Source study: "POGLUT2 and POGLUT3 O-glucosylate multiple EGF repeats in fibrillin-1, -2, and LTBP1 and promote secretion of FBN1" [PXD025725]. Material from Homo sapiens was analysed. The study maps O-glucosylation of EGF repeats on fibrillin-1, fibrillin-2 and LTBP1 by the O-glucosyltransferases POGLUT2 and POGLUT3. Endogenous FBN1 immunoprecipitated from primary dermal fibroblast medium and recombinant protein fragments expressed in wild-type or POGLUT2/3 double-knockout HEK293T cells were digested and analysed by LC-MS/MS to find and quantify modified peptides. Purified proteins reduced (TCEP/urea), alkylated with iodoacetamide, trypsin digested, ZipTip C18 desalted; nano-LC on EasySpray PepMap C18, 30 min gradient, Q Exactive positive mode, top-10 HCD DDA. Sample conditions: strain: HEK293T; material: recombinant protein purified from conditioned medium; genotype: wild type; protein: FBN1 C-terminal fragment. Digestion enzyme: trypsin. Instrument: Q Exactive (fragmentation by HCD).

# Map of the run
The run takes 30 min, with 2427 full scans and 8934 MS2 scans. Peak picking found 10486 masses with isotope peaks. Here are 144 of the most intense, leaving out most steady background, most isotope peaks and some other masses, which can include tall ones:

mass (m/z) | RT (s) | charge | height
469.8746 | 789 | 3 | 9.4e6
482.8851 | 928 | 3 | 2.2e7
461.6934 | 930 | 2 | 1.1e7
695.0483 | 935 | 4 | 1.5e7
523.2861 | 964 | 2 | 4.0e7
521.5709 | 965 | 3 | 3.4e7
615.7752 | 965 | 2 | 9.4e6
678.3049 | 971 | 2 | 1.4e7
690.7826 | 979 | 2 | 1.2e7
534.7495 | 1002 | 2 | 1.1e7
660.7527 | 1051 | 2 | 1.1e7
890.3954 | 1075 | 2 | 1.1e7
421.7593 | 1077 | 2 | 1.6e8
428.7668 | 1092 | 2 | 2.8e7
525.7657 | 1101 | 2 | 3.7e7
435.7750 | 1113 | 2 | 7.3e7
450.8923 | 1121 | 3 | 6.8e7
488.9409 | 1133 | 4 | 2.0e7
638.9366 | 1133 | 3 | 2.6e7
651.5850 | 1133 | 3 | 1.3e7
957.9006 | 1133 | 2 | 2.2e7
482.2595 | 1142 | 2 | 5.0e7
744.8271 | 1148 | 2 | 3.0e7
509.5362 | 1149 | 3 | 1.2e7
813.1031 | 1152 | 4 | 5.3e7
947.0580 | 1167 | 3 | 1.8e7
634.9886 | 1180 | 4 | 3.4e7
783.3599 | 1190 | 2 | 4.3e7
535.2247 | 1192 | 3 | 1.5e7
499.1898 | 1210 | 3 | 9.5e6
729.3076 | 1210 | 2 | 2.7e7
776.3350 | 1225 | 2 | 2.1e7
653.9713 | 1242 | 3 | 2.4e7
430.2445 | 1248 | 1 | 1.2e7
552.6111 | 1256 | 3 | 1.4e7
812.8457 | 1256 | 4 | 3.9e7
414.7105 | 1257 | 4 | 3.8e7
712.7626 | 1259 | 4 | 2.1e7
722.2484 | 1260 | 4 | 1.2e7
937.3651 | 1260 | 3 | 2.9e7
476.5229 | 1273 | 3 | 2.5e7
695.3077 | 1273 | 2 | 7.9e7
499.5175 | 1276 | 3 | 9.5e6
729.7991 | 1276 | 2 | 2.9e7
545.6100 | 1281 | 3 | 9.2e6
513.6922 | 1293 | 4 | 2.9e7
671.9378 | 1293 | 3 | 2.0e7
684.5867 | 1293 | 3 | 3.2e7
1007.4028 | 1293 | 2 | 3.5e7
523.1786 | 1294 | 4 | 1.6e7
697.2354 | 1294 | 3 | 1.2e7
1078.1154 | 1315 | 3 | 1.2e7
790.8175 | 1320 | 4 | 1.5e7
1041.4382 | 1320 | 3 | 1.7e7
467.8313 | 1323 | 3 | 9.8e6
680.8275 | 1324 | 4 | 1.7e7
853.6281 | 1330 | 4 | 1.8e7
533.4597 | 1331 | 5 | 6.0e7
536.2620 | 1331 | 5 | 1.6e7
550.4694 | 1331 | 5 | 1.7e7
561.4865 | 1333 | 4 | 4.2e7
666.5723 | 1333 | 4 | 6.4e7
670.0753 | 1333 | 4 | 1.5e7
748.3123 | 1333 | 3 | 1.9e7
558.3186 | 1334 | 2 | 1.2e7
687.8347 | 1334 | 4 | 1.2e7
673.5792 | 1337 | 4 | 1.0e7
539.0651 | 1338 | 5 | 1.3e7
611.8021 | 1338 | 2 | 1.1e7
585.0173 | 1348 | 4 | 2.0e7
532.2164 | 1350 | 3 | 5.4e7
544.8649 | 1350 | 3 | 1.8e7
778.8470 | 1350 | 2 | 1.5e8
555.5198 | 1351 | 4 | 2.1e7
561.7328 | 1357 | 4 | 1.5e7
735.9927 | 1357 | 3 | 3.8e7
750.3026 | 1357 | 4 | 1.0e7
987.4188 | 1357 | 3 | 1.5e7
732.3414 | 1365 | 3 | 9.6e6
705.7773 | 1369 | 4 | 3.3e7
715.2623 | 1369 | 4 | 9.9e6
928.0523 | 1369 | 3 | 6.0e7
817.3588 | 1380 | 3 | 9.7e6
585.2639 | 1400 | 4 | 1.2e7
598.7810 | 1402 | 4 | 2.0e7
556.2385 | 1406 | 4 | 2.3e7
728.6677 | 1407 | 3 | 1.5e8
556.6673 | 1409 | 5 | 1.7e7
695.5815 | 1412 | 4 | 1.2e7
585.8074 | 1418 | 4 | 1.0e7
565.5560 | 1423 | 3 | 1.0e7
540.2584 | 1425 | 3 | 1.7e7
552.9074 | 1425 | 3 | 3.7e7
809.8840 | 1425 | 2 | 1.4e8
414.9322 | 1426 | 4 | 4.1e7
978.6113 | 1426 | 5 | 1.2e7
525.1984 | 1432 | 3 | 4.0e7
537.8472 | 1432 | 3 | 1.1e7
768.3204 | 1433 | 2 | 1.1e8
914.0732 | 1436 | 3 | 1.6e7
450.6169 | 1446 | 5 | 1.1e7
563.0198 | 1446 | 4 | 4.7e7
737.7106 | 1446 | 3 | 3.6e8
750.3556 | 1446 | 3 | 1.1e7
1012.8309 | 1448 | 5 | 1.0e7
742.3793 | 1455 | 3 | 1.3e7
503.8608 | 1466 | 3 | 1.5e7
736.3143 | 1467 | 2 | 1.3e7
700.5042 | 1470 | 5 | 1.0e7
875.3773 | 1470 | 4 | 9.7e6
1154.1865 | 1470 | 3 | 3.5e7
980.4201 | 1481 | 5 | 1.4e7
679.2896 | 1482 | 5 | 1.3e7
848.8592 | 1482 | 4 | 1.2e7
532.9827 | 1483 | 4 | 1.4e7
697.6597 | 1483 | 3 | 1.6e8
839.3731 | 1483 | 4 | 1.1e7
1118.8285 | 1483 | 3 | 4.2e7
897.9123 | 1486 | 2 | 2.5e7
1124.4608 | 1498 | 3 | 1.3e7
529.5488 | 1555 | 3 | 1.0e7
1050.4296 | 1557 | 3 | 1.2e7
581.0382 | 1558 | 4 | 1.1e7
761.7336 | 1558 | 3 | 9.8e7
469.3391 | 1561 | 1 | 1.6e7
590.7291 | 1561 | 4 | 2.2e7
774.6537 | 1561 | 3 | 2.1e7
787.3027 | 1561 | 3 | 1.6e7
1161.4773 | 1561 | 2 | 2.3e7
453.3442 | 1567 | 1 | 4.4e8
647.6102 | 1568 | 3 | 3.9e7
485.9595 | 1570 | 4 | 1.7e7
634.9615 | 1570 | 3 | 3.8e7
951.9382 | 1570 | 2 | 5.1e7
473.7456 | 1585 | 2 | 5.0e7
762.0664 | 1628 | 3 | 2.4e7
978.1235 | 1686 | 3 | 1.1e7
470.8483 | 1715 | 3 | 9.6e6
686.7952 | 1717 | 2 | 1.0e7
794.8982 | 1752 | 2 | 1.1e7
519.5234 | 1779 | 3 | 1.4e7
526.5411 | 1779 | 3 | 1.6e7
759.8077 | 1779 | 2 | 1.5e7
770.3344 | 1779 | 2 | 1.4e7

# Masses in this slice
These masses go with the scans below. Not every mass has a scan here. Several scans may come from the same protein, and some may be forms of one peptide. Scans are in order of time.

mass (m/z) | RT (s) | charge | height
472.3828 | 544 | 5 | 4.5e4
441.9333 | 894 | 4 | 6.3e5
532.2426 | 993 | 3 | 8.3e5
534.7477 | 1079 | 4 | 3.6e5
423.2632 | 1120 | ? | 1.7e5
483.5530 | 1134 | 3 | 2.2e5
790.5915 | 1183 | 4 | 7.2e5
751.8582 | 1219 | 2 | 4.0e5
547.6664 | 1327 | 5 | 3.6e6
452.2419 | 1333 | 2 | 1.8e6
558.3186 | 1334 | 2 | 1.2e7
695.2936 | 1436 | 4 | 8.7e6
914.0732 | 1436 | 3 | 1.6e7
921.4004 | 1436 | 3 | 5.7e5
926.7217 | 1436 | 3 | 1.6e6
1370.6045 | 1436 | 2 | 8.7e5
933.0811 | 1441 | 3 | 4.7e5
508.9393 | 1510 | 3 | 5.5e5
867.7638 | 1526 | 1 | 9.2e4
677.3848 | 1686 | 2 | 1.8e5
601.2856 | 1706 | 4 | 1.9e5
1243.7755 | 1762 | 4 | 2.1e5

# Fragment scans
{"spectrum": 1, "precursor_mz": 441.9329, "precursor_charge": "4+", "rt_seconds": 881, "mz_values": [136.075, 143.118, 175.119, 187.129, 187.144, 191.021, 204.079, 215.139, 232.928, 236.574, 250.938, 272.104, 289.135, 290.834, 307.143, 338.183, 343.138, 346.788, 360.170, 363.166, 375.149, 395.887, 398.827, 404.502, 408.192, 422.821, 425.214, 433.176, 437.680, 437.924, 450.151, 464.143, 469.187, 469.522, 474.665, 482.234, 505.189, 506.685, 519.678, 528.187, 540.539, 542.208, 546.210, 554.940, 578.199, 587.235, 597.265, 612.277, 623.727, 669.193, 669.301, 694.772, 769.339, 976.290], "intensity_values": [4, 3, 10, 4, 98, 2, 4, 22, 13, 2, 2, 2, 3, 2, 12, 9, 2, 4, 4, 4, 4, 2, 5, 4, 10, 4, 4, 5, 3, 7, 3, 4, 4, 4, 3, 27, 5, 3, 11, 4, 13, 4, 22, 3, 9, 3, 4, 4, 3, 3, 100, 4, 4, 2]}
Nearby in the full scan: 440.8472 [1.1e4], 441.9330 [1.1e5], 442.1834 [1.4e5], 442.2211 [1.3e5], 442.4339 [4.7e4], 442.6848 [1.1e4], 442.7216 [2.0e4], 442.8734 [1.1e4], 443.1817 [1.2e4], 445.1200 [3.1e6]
Match: unidentified

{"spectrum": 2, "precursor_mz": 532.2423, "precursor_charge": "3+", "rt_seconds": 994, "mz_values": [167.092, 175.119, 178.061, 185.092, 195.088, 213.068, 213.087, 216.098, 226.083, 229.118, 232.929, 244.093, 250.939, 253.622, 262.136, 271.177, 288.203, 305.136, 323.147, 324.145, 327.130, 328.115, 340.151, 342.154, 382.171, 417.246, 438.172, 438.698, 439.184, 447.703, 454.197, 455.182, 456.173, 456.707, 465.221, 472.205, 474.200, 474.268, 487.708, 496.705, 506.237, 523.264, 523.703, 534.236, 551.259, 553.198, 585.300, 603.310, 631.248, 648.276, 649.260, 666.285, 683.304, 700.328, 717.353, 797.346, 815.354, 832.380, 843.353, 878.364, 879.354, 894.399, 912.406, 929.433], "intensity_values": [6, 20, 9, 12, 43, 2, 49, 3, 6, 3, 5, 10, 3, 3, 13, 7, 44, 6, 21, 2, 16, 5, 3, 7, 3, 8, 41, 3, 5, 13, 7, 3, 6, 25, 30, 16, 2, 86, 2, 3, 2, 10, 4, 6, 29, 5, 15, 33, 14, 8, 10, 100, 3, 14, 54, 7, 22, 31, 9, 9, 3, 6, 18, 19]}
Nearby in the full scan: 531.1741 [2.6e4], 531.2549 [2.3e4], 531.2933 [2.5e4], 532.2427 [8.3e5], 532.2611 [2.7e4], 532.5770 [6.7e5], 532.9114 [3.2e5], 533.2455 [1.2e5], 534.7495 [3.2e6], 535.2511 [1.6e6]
Match: GHQDLDPDNEGELR, 0.99
Assigned peaks:
* 167.09 = a2
* 175.12 = y1
* 185.09 = int. DP-CO
* 195.09 = b2
* 213.09 = int. DP
* 216.10 = int. QD-CO
* 229.12 = int. DL
* 244.09 = int. QD
* 271.18 = y2-NH3
* 288.20 = y2
* 305.14 = b3-H2O
* 323.15 = b3
* 327.13 = int. PDN
* 328.12 = int. DPD
* 382.17 = b7²⁺
* 417.25 = y3
* 438.17 = b4
* 456.17 = int. PDNE
* 456.71 = y8-NH3²⁺
* 465.22 = y8²⁺
* 472.21 = int. QDLD
* 474.27 = y4
* 496.71 = b9²⁺
* 523.26 = a5
* 534.24 = b5-NH3
* 551.26 = b5
* 585.30 = y5-H2O
* 603.31 = y5
* 648.28 = b6-H2O
* 649.26 = b6-NH3
* 666.29 = b6
* 700.33 = y6-NH3
* 717.35 = y6
* 815.35 = y7-NH3
* 832.38 = y7
* 878.36 = b8
* 912.41 = y8-NH3
* 929.43 = y8

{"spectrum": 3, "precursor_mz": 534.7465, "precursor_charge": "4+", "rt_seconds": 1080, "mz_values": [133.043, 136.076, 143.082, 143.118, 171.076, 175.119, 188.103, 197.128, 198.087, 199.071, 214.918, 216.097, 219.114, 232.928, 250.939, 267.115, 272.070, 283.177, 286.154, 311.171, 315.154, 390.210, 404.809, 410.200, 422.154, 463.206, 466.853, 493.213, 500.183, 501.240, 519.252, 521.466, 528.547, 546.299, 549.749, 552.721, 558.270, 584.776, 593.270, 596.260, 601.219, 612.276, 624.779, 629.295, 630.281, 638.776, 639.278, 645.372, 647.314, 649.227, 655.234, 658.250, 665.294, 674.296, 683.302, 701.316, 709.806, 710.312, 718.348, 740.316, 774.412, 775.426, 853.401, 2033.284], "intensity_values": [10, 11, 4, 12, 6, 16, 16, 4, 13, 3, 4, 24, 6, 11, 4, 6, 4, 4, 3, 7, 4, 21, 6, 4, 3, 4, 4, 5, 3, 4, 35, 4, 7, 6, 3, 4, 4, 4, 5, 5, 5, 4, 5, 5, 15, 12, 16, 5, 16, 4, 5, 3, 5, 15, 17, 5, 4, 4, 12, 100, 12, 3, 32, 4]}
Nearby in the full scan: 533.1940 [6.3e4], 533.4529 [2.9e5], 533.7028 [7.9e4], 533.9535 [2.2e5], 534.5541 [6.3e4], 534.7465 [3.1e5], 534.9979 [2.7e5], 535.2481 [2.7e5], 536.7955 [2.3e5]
Match: EC[+57.0215]YLKH[+57.0215]DLC[+57.0215]AAAQENTR, 0.30 or [+57.0215]-EC[+57.0215]YLKHDLC[+57.0215]AAAQENTR, 0.20 or EC[+57.0215]YLK[+57.0215]HDLC[+57.0215]AAAQENTR, 0.15
The fragments leave the site open.
Assigned peaks, assuming the first:
* 133.04 = imm(C(cam))
* 136.08 = imm(Y)
* 175.12 = y1
* 272.07 = b2-H2O
* 315.15 = y5-H2O²⁺
* 390.21 = y3
* 493.21 = b7-H2O²⁺
* 501.24 = y4-H2O
* 519.25 = y4
* 549.75 = b8-H2O²⁺
* 558.27 = y10-H2O²⁺
* 624.78 = y11²⁺
* 629.30 = y5-H2O
* 630.28 = y5-NH3
* 638.78 = b9²⁺
* 639.28 = b9²⁺ iso1
* 647.31 = y5
* 665.29 = b10-H2O²⁺
* 674.30 = b10²⁺
* 701.32 = y6-NH3
* 709.81 = b11²⁺
* 710.31 = b11²⁺ iso1
* 718.35 = y6

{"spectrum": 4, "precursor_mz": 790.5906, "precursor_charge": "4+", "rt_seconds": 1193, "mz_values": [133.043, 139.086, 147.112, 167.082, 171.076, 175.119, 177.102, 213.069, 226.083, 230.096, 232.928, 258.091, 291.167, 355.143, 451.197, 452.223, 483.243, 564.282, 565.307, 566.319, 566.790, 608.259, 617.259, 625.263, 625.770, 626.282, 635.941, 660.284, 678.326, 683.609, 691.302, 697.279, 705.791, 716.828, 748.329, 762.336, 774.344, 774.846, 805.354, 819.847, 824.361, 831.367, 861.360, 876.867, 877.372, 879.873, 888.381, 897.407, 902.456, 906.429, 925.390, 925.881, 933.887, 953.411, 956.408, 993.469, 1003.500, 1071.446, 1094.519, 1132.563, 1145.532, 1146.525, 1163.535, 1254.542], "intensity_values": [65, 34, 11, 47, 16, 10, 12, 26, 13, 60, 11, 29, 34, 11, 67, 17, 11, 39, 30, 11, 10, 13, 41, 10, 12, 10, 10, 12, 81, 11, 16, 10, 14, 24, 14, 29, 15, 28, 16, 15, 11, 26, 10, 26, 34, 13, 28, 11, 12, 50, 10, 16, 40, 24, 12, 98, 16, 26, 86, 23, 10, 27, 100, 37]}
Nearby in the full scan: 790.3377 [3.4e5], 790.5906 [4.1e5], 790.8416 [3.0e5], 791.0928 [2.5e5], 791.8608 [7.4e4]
Match: C[+57.0215]PPGFTQHH[+15.9949]TAC[+57.0215]IDNNEC[+57.0215]GSQPSLC[+57.0215]GAK, 0.15 or C[+57.0215]PP[+15.9949]GFTQHHTAC[+57.0215]IDNNEC[+57.0215]GSQPSLC[+57.0215]GAK, 0.15 or C[+57.0215]PPGFTQH[+15.9949]HTAC[+57.0215]IDNNEC[+57.0215]GSQPSLC[+57.0215]GAK, 0.10
The fragments leave the site open.
Assigned peaks, assuming the first:
* 133.04 = a1
* 147.11 = y1
* 230.10 = a2
* 258.09 = b2
* 355.14 = b3
* 617.26 = b11-NH3²⁺
* 625.77 = b11²⁺
* 660.28 = b6
* 697.28 = b12-NH3²⁺
* 705.79 = b12²⁺
* 762.34 = b13²⁺
* 819.85 = b14²⁺
* 876.87 = b15²⁺
* 877.37 = b15²⁺ iso1
* 897.41 = a8
* 925.39 = b8
* 933.89 = b16²⁺
* 1146.53 = y11-H2O

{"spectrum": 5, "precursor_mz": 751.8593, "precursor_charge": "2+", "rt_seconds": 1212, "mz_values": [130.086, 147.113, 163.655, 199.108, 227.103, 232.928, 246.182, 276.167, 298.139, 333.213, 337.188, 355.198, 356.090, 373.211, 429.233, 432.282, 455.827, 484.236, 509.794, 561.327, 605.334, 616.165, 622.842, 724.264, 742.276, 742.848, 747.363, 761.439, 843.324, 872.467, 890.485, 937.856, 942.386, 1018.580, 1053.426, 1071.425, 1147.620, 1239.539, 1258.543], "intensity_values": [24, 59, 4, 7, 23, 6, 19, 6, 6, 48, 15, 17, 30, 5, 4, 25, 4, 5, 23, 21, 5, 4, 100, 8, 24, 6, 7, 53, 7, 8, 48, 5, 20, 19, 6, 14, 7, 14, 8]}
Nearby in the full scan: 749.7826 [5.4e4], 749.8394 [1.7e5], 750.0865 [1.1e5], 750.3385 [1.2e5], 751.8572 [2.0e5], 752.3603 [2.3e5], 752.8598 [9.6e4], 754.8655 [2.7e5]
Match: C[+39.9949]DPEKETVEVSVK, 0.75
Assigned peaks:
* 130.09 = y1-NH3
* 147.11 = y1
* 199.11 = int. PE-CO
* 227.10 = int. PE
* 246.18 = y2
* 333.21 = y3
* 337.19 = int. PEK-H2O
* 355.20 = int. PEK
* 356.09 = b3
* 429.23 = int. TVEV
* 432.28 = y4
* 509.79 = y9²⁺
* 561.33 = y5
* 622.84 = y11²⁺
* 724.26 = b6-H2O
* 742.28 = b6
* 742.85 = parent-H2O²⁺
* 761.44 = y7
* 843.32 = b7
* 872.47 = y8-H2O
* 890.49 = y8
* 942.39 = b8
* 1018.58 = y9
* 1053.43 = b9-H2O
* 1071.43 = b9
* 1147.62 = y10

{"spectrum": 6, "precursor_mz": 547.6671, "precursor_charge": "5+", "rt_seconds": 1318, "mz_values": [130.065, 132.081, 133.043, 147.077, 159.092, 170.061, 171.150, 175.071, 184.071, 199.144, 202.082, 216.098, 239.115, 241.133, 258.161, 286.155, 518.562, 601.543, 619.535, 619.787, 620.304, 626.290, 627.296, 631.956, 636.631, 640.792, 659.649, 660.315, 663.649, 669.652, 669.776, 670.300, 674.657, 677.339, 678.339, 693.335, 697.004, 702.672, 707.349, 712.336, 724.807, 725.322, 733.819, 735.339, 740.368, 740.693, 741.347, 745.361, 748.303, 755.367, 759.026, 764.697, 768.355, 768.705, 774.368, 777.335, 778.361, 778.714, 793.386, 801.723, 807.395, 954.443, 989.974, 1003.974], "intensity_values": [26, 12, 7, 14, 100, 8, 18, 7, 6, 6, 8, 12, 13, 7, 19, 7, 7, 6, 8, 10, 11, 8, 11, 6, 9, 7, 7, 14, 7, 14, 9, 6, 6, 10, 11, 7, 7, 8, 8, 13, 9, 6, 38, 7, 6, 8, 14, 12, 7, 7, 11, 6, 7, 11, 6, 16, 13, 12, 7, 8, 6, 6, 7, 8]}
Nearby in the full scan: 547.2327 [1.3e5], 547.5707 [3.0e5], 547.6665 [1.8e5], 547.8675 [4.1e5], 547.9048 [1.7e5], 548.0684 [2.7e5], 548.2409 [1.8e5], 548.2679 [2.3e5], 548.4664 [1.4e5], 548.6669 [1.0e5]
Match: none found

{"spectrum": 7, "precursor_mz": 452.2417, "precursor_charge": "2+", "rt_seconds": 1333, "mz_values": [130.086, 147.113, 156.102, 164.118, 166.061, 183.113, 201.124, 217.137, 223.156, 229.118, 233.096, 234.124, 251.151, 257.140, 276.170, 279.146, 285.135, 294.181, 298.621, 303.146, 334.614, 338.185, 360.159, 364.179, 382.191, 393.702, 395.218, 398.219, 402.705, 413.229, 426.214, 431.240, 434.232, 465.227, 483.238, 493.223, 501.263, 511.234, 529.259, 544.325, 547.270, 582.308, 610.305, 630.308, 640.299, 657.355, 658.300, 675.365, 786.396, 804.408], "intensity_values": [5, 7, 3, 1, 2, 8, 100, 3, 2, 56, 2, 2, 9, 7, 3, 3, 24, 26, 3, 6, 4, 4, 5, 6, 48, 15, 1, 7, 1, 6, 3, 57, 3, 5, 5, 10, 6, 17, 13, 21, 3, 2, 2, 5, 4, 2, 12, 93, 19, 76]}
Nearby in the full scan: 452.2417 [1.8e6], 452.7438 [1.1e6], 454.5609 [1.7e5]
Match: VEMIHFK, 0.99
Assigned peaks:
* 130.09 = y1-NH3
* 147.11 = y1
* 201.12 = a2
* 223.16 = int. IH-CO
* 229.12 = b2
* 251.15 = int. IH
* 257.14 = int. HF-CO
* 276.17 = y2-H2O
* 285.14 = int. HF
* 294.18 = y2
* 338.19 = y5²⁺
* 360.16 = b3
* 382.19 = int. MIH
* 393.70 = y6-H2O²⁺
* 398.22 = int. IHF
* 402.71 = y6²⁺
* 413.23 = y3-H2O
* 431.24 = y3
* 511.23 = int. EMIH
* 529.26 = int. MIHF
* 544.33 = y4
* 582.31 = a5
* 610.31 = b5
* 675.37 = y5
* 786.40 = y6-H2O
* 804.41 = y6

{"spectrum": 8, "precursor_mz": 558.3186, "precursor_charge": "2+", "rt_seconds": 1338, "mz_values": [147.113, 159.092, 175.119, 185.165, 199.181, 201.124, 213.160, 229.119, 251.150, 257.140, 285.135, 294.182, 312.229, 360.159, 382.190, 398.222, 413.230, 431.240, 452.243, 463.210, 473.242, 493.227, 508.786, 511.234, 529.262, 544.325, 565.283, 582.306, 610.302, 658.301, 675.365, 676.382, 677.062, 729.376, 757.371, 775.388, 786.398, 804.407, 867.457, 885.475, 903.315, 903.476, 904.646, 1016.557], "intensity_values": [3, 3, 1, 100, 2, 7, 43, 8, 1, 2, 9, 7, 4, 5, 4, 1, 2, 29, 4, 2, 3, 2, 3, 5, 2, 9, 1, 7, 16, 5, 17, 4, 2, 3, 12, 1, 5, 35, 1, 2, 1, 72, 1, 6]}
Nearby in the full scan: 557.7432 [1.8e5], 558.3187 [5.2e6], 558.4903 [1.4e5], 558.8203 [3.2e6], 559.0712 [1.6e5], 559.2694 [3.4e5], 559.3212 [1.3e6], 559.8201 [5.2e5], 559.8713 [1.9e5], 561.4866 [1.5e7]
Compared with scan 7, the neutral mass is about 212.15 Da heavier. The two peak together, so the shorter may have broken off the longer in the ion source. Recurring here: that scan's y1, y2, y3, y4, y5 and y6. Shifted by that mass, divided by the ion's charge: that scan's y6²⁺ to 508.79 (y8²⁺ here).
Match: VIVEMIHFK, 0.99
Assigned peaks:
* 147.11 = y1
* 185.17 = a2
* 201.12 = int. VE-CO
* 213.16 = b2
* 229.12 = int. VE
* 251.15 = int. IH
* 257.14 = int. HF-CO
* 285.14 = int. HF
* 294.18 = y2
* 312.23 = b3
* 360.16 = int. VEM
* 382.19 = int. MIH
* 398.22 = int. IHF
* 413.23 = y3-H2O
* 431.24 = y3
* 452.24 = y7²⁺
* 473.24 = int. IVEM
* 508.79 = y8²⁺
* 511.23 = int. EMIH
* 529.26 = int. MIHF
* 544.33 = y4
* 675.37 = y5
* 786.40 = y6-H2O
* 804.41 = y6
* 903.48 = y7
* 1016.56 = y8

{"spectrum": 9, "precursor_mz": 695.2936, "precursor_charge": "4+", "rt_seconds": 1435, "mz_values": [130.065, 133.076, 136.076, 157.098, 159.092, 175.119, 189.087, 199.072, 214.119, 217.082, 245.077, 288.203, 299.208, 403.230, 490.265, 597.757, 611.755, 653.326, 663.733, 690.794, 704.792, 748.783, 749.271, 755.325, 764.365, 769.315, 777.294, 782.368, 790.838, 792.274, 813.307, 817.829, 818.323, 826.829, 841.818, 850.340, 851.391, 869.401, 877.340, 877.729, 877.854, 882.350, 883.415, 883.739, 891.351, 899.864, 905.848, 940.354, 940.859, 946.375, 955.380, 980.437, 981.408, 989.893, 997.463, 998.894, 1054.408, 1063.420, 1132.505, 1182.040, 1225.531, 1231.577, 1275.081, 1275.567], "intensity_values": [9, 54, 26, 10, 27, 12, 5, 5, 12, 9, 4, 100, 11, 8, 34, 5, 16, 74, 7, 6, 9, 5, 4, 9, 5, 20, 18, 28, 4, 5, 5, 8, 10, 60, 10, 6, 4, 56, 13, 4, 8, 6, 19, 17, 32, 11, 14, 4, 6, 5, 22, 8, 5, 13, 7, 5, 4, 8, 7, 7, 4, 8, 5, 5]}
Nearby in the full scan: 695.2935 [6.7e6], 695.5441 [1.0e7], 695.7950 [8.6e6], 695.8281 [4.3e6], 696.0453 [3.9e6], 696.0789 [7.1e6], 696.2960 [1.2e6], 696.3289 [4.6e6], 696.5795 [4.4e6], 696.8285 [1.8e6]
Match: VGGLGAQGPSGSSEWEDEQSEYSDIR + a calcium ion in place of two protons (+37.947 Da) (site open), 0.40
Assigned peaks:
* 136.08 = imm(Y)
* 157.10 = b2
* 159.09 = imm(W)
* 175.12 = y1
* 189.09 = int. SE-CO
* 199.07 = int. SE-H2O
* 214.12 = b3
* 217.08 = int. SE
* 245.08 = int. ED
* 288.20 = y2
* 403.23 = y3
* 490.27 = y4
* 653.33 = y5
* 690.79 = parent-H2O⁴⁺
* 764.37 = y6-H2O
* 782.37 = y6
* 851.39 = y7-H2O
* 869.40 = y7
* 905.85 = y14²⁺
* 940.35 = y15-H2O²⁺
* 940.86 = y15-H2O²⁺ iso1
* 980.44 = y8-NH3
* 997.46 = y8

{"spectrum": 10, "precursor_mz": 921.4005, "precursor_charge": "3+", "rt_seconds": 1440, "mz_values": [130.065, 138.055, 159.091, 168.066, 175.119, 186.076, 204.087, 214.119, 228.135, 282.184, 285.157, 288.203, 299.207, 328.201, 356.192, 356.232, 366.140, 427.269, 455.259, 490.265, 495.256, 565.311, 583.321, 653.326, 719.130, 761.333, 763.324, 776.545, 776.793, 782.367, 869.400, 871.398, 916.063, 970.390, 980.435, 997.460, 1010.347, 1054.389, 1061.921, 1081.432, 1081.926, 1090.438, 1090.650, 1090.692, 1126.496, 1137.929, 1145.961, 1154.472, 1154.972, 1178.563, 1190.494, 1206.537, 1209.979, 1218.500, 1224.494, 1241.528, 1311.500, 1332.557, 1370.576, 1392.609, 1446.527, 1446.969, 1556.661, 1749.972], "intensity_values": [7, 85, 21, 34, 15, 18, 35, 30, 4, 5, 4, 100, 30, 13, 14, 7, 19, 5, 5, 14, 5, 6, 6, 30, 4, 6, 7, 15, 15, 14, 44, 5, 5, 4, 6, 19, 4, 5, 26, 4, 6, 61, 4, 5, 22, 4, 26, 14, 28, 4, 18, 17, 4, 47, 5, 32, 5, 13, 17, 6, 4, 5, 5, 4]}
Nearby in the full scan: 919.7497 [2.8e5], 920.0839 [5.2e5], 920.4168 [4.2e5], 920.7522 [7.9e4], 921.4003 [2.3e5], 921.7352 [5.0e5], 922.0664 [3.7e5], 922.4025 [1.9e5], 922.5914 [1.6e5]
Match: VGGLGAQGPSGSSEWEDEQSEYSDIR + a sodium ion in place of a proton (+21.982 Da) (site open), 0.90
Assigned peaks:
* 159.09 = imm(W)
* 175.12 = y1
* 214.12 = b3
* 228.14 = int. GGL
* 285.16 = int. GGLG
* 288.20 = y2
* 427.27 = a6
* 455.26 = b6
* 490.27 = y4
* 565.31 = b7-H2O
* 583.32 = b7
* 653.33 = y5
* 782.37 = y6
* 869.40 = y7
* 980.44 = y8-NH3
* 997.46 = y8
* 1061.92 = y18²⁺
* 1081.43 = y19-H2O²⁺
* 1081.93 = y19-NH3²⁺
* 1090.44 = y19²⁺
* 1126.50 = y9
* 1145.96 = y20-NH3²⁺
* 1154.47 = y20²⁺
* 1154.97 = y20²⁺ iso1
* 1206.54 = b14
* 1209.98 = y22-NH3²⁺
* 1218.50 = y22²⁺
* 1224.49 = y10-NH3
* 1241.53 = y10
* 1370.58 = y11
* 1392.61 = b15
* 1556.66 = y12

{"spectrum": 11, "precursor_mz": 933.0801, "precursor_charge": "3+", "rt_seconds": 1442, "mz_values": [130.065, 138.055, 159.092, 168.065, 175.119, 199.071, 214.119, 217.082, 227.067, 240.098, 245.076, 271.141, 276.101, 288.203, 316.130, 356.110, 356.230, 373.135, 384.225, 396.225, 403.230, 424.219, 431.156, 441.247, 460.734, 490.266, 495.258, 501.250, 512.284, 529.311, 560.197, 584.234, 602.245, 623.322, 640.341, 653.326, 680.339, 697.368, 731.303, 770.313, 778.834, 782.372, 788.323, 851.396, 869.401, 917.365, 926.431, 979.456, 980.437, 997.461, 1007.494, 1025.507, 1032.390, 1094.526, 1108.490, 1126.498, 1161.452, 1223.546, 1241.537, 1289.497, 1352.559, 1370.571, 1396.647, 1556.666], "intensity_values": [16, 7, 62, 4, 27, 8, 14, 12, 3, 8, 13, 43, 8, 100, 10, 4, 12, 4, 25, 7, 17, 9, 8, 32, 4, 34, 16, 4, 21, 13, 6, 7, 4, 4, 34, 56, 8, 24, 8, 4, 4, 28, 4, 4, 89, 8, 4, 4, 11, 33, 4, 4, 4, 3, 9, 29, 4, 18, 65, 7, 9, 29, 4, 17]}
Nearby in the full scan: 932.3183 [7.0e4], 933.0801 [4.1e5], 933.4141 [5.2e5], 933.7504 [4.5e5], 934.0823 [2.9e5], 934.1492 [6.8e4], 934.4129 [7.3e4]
Compared with scan 10, this peptide measures about 35.04 Da heavier. Shared peaks include scan 10's y5, y6, y7, y8, y9, y10, y11 and y12.
Match: [+57.0215]-VGGLGAQGPSGSSEWEDEQSEYSDIR, 0.70
Assigned peaks:
* 159.09 = imm(W)
* 175.12 = y1
* 199.07 = int. SE-H2O
* 214.12 = b2
* 217.08 = int. SE
* 227.07 = int. ED-H2O
* 245.08 = int. ED
* 271.14 = b3
* 288.20 = y2
* 316.13 = int. EW
* 356.23 = a4
* 373.14 = int. DEQ
* 384.23 = b4
* 403.23 = y3
* 431.16 = int. WED
* 441.25 = b5
* 490.27 = y4
* 512.28 = b6
* 560.20 = int. EWED
* 623.32 = b7-NH3
* 640.34 = b7
* 653.33 = y5
* 680.34 = b8-NH3
* 697.37 = b8
* 770.31 = y12-NH3²⁺
* 778.83 = y12²⁺
* 782.37 = y6
* 851.40 = y7-H2O
* 869.40 = y7
* 979.46 = y8-H2O
* 980.44 = y8-NH3
* 997.46 = y8
* 1007.49 = b12-H2O
* 1025.51 = b12
* 1094.53 = b13-H2O
* 1108.49 = y9-H2O
* 1126.50 = y9
* 1241.54 = y10
* 1352.56 = y11-H2O
* 1370.57 = y11
* 1556.67 = y12

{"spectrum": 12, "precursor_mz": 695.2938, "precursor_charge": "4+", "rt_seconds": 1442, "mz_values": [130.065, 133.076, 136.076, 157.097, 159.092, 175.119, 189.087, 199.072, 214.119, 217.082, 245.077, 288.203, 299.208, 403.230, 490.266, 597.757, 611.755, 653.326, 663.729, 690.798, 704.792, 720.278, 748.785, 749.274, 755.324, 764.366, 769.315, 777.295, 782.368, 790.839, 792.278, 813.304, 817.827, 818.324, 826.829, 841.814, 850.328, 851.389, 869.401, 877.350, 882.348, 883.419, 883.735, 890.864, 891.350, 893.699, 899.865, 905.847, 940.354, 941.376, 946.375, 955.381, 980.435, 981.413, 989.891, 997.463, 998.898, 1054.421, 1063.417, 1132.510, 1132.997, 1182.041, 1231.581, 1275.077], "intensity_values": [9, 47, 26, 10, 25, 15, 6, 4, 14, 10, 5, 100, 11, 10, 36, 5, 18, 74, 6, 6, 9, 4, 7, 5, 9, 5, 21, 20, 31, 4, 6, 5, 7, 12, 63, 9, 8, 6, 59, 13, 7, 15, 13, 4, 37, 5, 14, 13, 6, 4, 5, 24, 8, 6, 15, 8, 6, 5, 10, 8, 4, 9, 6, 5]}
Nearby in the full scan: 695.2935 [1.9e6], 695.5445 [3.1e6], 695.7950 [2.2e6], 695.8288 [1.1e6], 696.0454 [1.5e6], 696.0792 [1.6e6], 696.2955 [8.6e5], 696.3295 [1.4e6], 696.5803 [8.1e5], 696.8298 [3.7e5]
Match: VGGLGAQGPSGSSEWEDEQSEYSDIR plus a calcium ion in place of two protons (+37.947 Da), site not determined, 0.40
Assigned peaks:
* 136.08 = imm(Y)
* 157.10 = b2
* 159.09 = imm(W)
* 175.12 = y1
* 189.09 = int. SE-CO
* 199.07 = int. SE-H2O
* 214.12 = b3
* 217.08 = int. SE
* 245.08 = int. ED
* 288.20 = y2
* 403.23 = y3
* 490.27 = y4
* 653.33 = y5
* 782.37 = y6
* 851.39 = y7-H2O
* 869.40 = y7
* 905.85 = y14²⁺
* 940.35 = y15-H2O²⁺
* 980.44 = y8-NH3
* 997.46 = y8

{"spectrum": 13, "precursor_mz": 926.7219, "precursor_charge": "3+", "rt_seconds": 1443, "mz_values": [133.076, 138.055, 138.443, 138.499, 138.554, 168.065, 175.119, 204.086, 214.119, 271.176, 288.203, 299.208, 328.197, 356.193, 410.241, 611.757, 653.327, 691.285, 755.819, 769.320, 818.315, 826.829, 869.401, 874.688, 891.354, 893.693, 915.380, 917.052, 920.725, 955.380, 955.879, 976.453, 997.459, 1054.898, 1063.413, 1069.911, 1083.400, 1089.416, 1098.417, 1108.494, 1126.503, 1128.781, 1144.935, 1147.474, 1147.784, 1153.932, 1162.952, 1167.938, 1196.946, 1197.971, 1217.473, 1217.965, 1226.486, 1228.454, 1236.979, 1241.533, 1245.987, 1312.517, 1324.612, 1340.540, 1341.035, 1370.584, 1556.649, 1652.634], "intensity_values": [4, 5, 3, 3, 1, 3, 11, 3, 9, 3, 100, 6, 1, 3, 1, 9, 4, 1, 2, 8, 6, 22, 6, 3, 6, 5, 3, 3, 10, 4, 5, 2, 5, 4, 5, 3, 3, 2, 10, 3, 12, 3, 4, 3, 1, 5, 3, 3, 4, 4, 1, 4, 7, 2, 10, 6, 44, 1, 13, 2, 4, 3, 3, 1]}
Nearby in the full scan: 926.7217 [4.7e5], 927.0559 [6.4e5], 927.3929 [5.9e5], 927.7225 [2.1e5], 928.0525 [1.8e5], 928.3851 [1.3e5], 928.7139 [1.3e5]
Compared with scan 10, this peptide measures about 15.96 Da heavier. Recurring here: scan 10's y2, y5, y7, y8, y9, y10, y11 and y12. Moved by the same mass, divided by the ion's charge: that scan's y18²⁺ to 1069.91, y19²⁺ to 1098.42, y22²⁺ to 1226.49.
Match: VGGLGAQGPSGSSEWEDEQSEYSDIR + a calcium ion in place of two protons (+37.947 Da) (site open), 0.90
Assigned peaks:
* 175.12 = y1
* 214.12 = b3
* 271.18 = y2-NH3
* 288.20 = y2
* 653.33 = y5
* 869.40 = y7
* 874.69 = y24³⁺
* 893.69 = y25³⁺
* 920.73 = parent-H2O³⁺
* 997.46 = y8
* 1069.91 = y18²⁺
* 1089.42 = y19-H2O²⁺
* 1098.42 = y19²⁺
* 1108.49 = y9-H2O
* 1126.50 = y9
* 1153.93 = y20-NH3²⁺
* 1197.97 = y21²⁺
* 1217.47 = y22-H2O²⁺
* 1217.97 = y22-NH3²⁺
* 1226.49 = y22²⁺
* 1241.53 = y10
* 1370.58 = y11
* 1556.65 = y12

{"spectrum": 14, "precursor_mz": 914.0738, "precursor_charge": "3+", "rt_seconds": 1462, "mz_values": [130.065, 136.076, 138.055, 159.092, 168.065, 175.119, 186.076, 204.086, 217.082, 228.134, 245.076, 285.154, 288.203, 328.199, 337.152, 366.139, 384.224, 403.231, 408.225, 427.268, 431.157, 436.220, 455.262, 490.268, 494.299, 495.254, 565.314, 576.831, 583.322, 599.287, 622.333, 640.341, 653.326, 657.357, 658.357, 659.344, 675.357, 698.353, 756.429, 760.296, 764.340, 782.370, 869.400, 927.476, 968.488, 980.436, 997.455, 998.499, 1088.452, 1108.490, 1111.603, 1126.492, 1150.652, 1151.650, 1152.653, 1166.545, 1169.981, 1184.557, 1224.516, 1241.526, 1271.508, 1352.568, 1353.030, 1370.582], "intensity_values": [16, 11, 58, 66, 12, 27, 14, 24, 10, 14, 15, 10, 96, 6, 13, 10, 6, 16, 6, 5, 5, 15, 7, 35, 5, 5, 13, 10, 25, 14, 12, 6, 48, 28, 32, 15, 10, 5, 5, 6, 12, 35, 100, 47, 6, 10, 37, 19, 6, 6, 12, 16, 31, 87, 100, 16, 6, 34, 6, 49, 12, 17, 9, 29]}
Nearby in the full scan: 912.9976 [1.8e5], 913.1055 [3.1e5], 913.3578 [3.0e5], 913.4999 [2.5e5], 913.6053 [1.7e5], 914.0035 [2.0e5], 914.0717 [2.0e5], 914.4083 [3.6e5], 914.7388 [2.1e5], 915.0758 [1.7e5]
Relative to scan 10, the neutral mass is about 21.98 Da lighter. Recurring here: that scan's y4, y5, y6, y7, y8, y9, y10 and y11. Moved by the same mass: scan 10's b14 to 1184.56.
Match: VGGLGAQGPSGSSEWEDEQSEYSDIR, 0.99
Assigned peaks:
* 136.08 = imm(Y)
* 159.09 = imm(W)
* 175.12 = y1
* 217.08 = int. SE
* 228.13 = int. GGL
* 245.08 = int. ED
* 285.15 = int. GGLG
* 288.20 = y2
* 384.22 = b5
* 403.23 = y3
* 427.27 = a6
* 431.16 = int. WED
* 455.26 = b6
* 490.27 = y4
* 565.31 = b7-H2O
* 583.32 = b7
* 622.33 = b8-H2O
* 640.34 = b8
* 653.33 = y5
* 782.37 = y6
* 869.40 = y7
* 968.49 = b12
* 980.44 = y8-NH3
* 997.46 = y8
* 1108.49 = y9-H2O
* 1126.49 = y9
* 1166.55 = b14-H2O
* 1169.98 = y21-H2O²⁺
* 1184.56 = b14
* 1224.52 = y10-NH3
* 1241.53 = y10
* 1352.57 = y11-H2O
* 1370.58 = y11

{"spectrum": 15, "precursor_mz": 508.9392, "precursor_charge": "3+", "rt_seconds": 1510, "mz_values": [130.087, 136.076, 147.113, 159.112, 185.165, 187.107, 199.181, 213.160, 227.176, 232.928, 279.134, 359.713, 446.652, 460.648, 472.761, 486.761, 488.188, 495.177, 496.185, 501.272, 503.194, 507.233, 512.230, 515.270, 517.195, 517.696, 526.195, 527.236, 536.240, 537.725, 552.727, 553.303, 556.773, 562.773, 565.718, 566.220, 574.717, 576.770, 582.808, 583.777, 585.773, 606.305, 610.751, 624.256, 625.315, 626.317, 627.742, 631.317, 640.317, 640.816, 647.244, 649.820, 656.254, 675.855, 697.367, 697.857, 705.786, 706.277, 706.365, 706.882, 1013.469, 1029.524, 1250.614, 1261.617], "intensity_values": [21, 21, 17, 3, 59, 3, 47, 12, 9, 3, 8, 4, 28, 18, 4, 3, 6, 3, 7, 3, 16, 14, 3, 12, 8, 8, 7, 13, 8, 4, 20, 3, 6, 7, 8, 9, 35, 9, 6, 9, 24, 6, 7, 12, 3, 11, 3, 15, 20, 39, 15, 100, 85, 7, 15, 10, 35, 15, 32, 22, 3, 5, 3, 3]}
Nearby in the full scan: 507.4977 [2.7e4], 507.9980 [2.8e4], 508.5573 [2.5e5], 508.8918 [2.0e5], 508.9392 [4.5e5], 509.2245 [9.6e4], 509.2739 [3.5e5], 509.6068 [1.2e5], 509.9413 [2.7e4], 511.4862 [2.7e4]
Match: LLSVVPVPEGYSVK + a calcium ion in place of two protons (+37.947 Da) (site open), 0.90
Assigned peaks:
* 130.09 = y1-NH3
* 136.08 = imm(Y)
* 147.11 = y1
* 199.18 = a2
* 227.18 = b2
* 507.23 = y9²⁺
* 553.30 = y5
* 556.77 = y10²⁺
* 606.31 = y11²⁺
* 640.82 = y12-H2O²⁺
* 649.82 = y12²⁺
* 697.37 = y13-H2O²⁺
* 697.86 = y13-NH3²⁺
* 706.37 = y13²⁺
* 1013.47 = y9
* 1029.52 = b10
* 1261.62 = b12-H2O

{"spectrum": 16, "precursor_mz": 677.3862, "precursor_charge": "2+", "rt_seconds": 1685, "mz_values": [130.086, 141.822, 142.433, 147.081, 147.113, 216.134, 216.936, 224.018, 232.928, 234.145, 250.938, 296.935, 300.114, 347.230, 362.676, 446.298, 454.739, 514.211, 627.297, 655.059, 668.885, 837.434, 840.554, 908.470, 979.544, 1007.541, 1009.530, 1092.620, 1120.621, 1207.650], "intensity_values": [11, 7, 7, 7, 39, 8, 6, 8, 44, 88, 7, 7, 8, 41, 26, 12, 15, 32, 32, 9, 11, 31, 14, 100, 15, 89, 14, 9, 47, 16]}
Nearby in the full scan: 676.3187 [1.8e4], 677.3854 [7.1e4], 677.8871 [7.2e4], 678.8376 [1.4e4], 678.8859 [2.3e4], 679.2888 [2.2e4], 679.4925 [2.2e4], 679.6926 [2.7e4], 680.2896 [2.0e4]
Match: HLPYDRPKLSK, 0.90
Assigned peaks:
* 130.09 = y1-NH3
* 147.11 = y1
* 216.13 = y2-H2O
* 234.15 = y2
* 347.23 = y3
* 979.54 = a8
* 1007.54 = b8
* 1120.62 = b9
* 1207.65 = b10

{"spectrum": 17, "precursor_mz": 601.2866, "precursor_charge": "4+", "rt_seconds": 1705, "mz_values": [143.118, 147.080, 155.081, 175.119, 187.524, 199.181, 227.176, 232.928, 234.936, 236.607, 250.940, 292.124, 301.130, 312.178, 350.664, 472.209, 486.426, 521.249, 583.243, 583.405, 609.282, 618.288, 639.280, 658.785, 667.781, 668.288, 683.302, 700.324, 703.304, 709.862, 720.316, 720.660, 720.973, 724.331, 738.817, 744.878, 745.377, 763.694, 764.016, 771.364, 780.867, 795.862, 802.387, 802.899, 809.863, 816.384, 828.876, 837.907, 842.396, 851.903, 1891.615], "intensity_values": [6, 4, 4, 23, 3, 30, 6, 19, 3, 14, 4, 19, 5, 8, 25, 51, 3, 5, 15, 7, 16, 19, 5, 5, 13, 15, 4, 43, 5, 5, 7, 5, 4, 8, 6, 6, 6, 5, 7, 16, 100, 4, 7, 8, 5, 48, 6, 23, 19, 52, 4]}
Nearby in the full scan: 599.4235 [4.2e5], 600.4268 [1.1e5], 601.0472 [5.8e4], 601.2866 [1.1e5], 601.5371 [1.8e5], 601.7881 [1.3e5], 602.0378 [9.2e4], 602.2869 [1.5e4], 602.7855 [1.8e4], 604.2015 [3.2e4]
Match: LLQDEFPGIPSPLDAAVEC[+57.0215]HR with a potassium ion in place of a proton (+37.956 Da); the site is not settled, 0.90
Assigned peaks:
* 175.12 = y1
* 199.18 = a2
* 227.18 = b2
* 236.61 = y3²⁺
* 292.12 = y4-H2O²⁺
* 301.13 = y4²⁺
* 312.18 = y2
* 350.66 = y5²⁺
* 472.21 = y3
* 583.24 = y4-H2O
* 683.30 = y18³⁺
* 700.32 = y5
* 771.36 = y6
* 828.88 = y15²⁺
* 842.40 = y7

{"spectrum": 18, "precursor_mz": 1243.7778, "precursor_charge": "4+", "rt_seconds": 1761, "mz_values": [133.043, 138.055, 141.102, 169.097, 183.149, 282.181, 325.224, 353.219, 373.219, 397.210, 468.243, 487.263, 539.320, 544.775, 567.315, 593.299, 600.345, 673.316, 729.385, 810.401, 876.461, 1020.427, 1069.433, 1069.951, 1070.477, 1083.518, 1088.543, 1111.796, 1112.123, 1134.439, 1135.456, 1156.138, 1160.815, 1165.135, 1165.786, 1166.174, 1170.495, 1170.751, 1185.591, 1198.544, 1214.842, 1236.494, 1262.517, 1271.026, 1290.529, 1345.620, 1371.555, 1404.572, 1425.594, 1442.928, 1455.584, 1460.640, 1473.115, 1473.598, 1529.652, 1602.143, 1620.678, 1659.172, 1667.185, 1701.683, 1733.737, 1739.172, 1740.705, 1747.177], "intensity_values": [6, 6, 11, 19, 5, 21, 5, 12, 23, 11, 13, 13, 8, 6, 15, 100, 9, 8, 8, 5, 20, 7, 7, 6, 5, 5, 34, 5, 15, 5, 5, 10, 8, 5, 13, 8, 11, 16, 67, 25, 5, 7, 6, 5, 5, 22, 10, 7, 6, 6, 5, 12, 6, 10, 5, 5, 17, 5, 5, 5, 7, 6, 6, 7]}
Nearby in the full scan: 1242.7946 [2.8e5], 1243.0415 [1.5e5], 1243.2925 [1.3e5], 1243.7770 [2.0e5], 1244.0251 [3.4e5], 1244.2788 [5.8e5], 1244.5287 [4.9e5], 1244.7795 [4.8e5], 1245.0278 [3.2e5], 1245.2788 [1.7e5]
Match: unidentified

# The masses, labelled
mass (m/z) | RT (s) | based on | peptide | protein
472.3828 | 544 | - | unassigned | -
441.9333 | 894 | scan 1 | unassigned | -
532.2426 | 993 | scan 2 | GHQDLDPDNEGELR | SLC39A10
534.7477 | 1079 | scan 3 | EC[+57.0215]YLKH[+57.0215]DLC[+57.0215]AAAQENTR (only a guess) | STC2, if the peptide is right
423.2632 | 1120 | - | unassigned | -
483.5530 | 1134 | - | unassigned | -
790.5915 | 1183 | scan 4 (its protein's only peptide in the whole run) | C[+57.0215]PPGFTQHH[+15.9949]TAC[+57.0215]IDNNEC[+57.0215]GSQPSLC[+57.0215]GAK (only a guess) | FBN2, if the peptide is right (rests on one peptide)
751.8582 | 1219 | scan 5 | C[+39.9949]DPEKETVEVSVK (uncertain) | SLC39A10, if the peptide is right
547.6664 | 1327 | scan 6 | unassigned | -
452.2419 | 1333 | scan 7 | VEMIHFK | STC2
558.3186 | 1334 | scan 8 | VIVEMIHFK | STC2
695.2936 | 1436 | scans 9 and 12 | VGGLGAQGPSGSSEWEDEQSEYSDIR, carrying a calcium ion in place of two protons (+37.947 Da) at an undetermined site (only a guess) | STC2, if the peptide is right
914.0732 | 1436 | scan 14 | VGGLGAQGPSGSSEWEDEQSEYSDIR | STC2
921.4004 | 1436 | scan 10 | VGGLGAQGPSGSSEWEDEQSEYSDIR plus a sodium ion in place of a proton (+21.982 Da), site not determined | STC2
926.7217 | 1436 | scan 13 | VGGLGAQGPSGSSEWEDEQSEYSDIR with a calcium ion in place of two protons (+37.947 Da) (unlocalised) | STC2
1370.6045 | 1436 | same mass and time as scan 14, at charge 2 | VGGLGAQGPSGSSEWEDEQSEYSDIR | STC2
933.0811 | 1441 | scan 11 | [+57.0215]-VGGLGAQGPSGSSEWEDEQSEYSDIR (uncertain) | STC2, if the peptide is right
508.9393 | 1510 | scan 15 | LLSVVPVPEGYSVK plus a calcium ion in place of two protons (+37.947 Da), site not determined | ADISSP
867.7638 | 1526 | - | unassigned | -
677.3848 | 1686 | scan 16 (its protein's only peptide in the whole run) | HLPYDRPKLSK | AIFM3 (rests on one peptide)
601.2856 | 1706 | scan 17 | LLQDEFPGIPSPLDAAVEC[+57.0215]HR with a potassium ion in place of a proton (+37.956 Da); the site is not settled | HPX
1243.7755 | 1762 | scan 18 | unassigned | -

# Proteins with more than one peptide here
- Scans 7, 8, 10, 13 and 14: 3 peptides of Stanniocalcin-2 (STC2, O76061). These scans cover residues 155-163 and 276-301 of its 302 residues. Scans 3, 9, 11 and 12 may belong here too.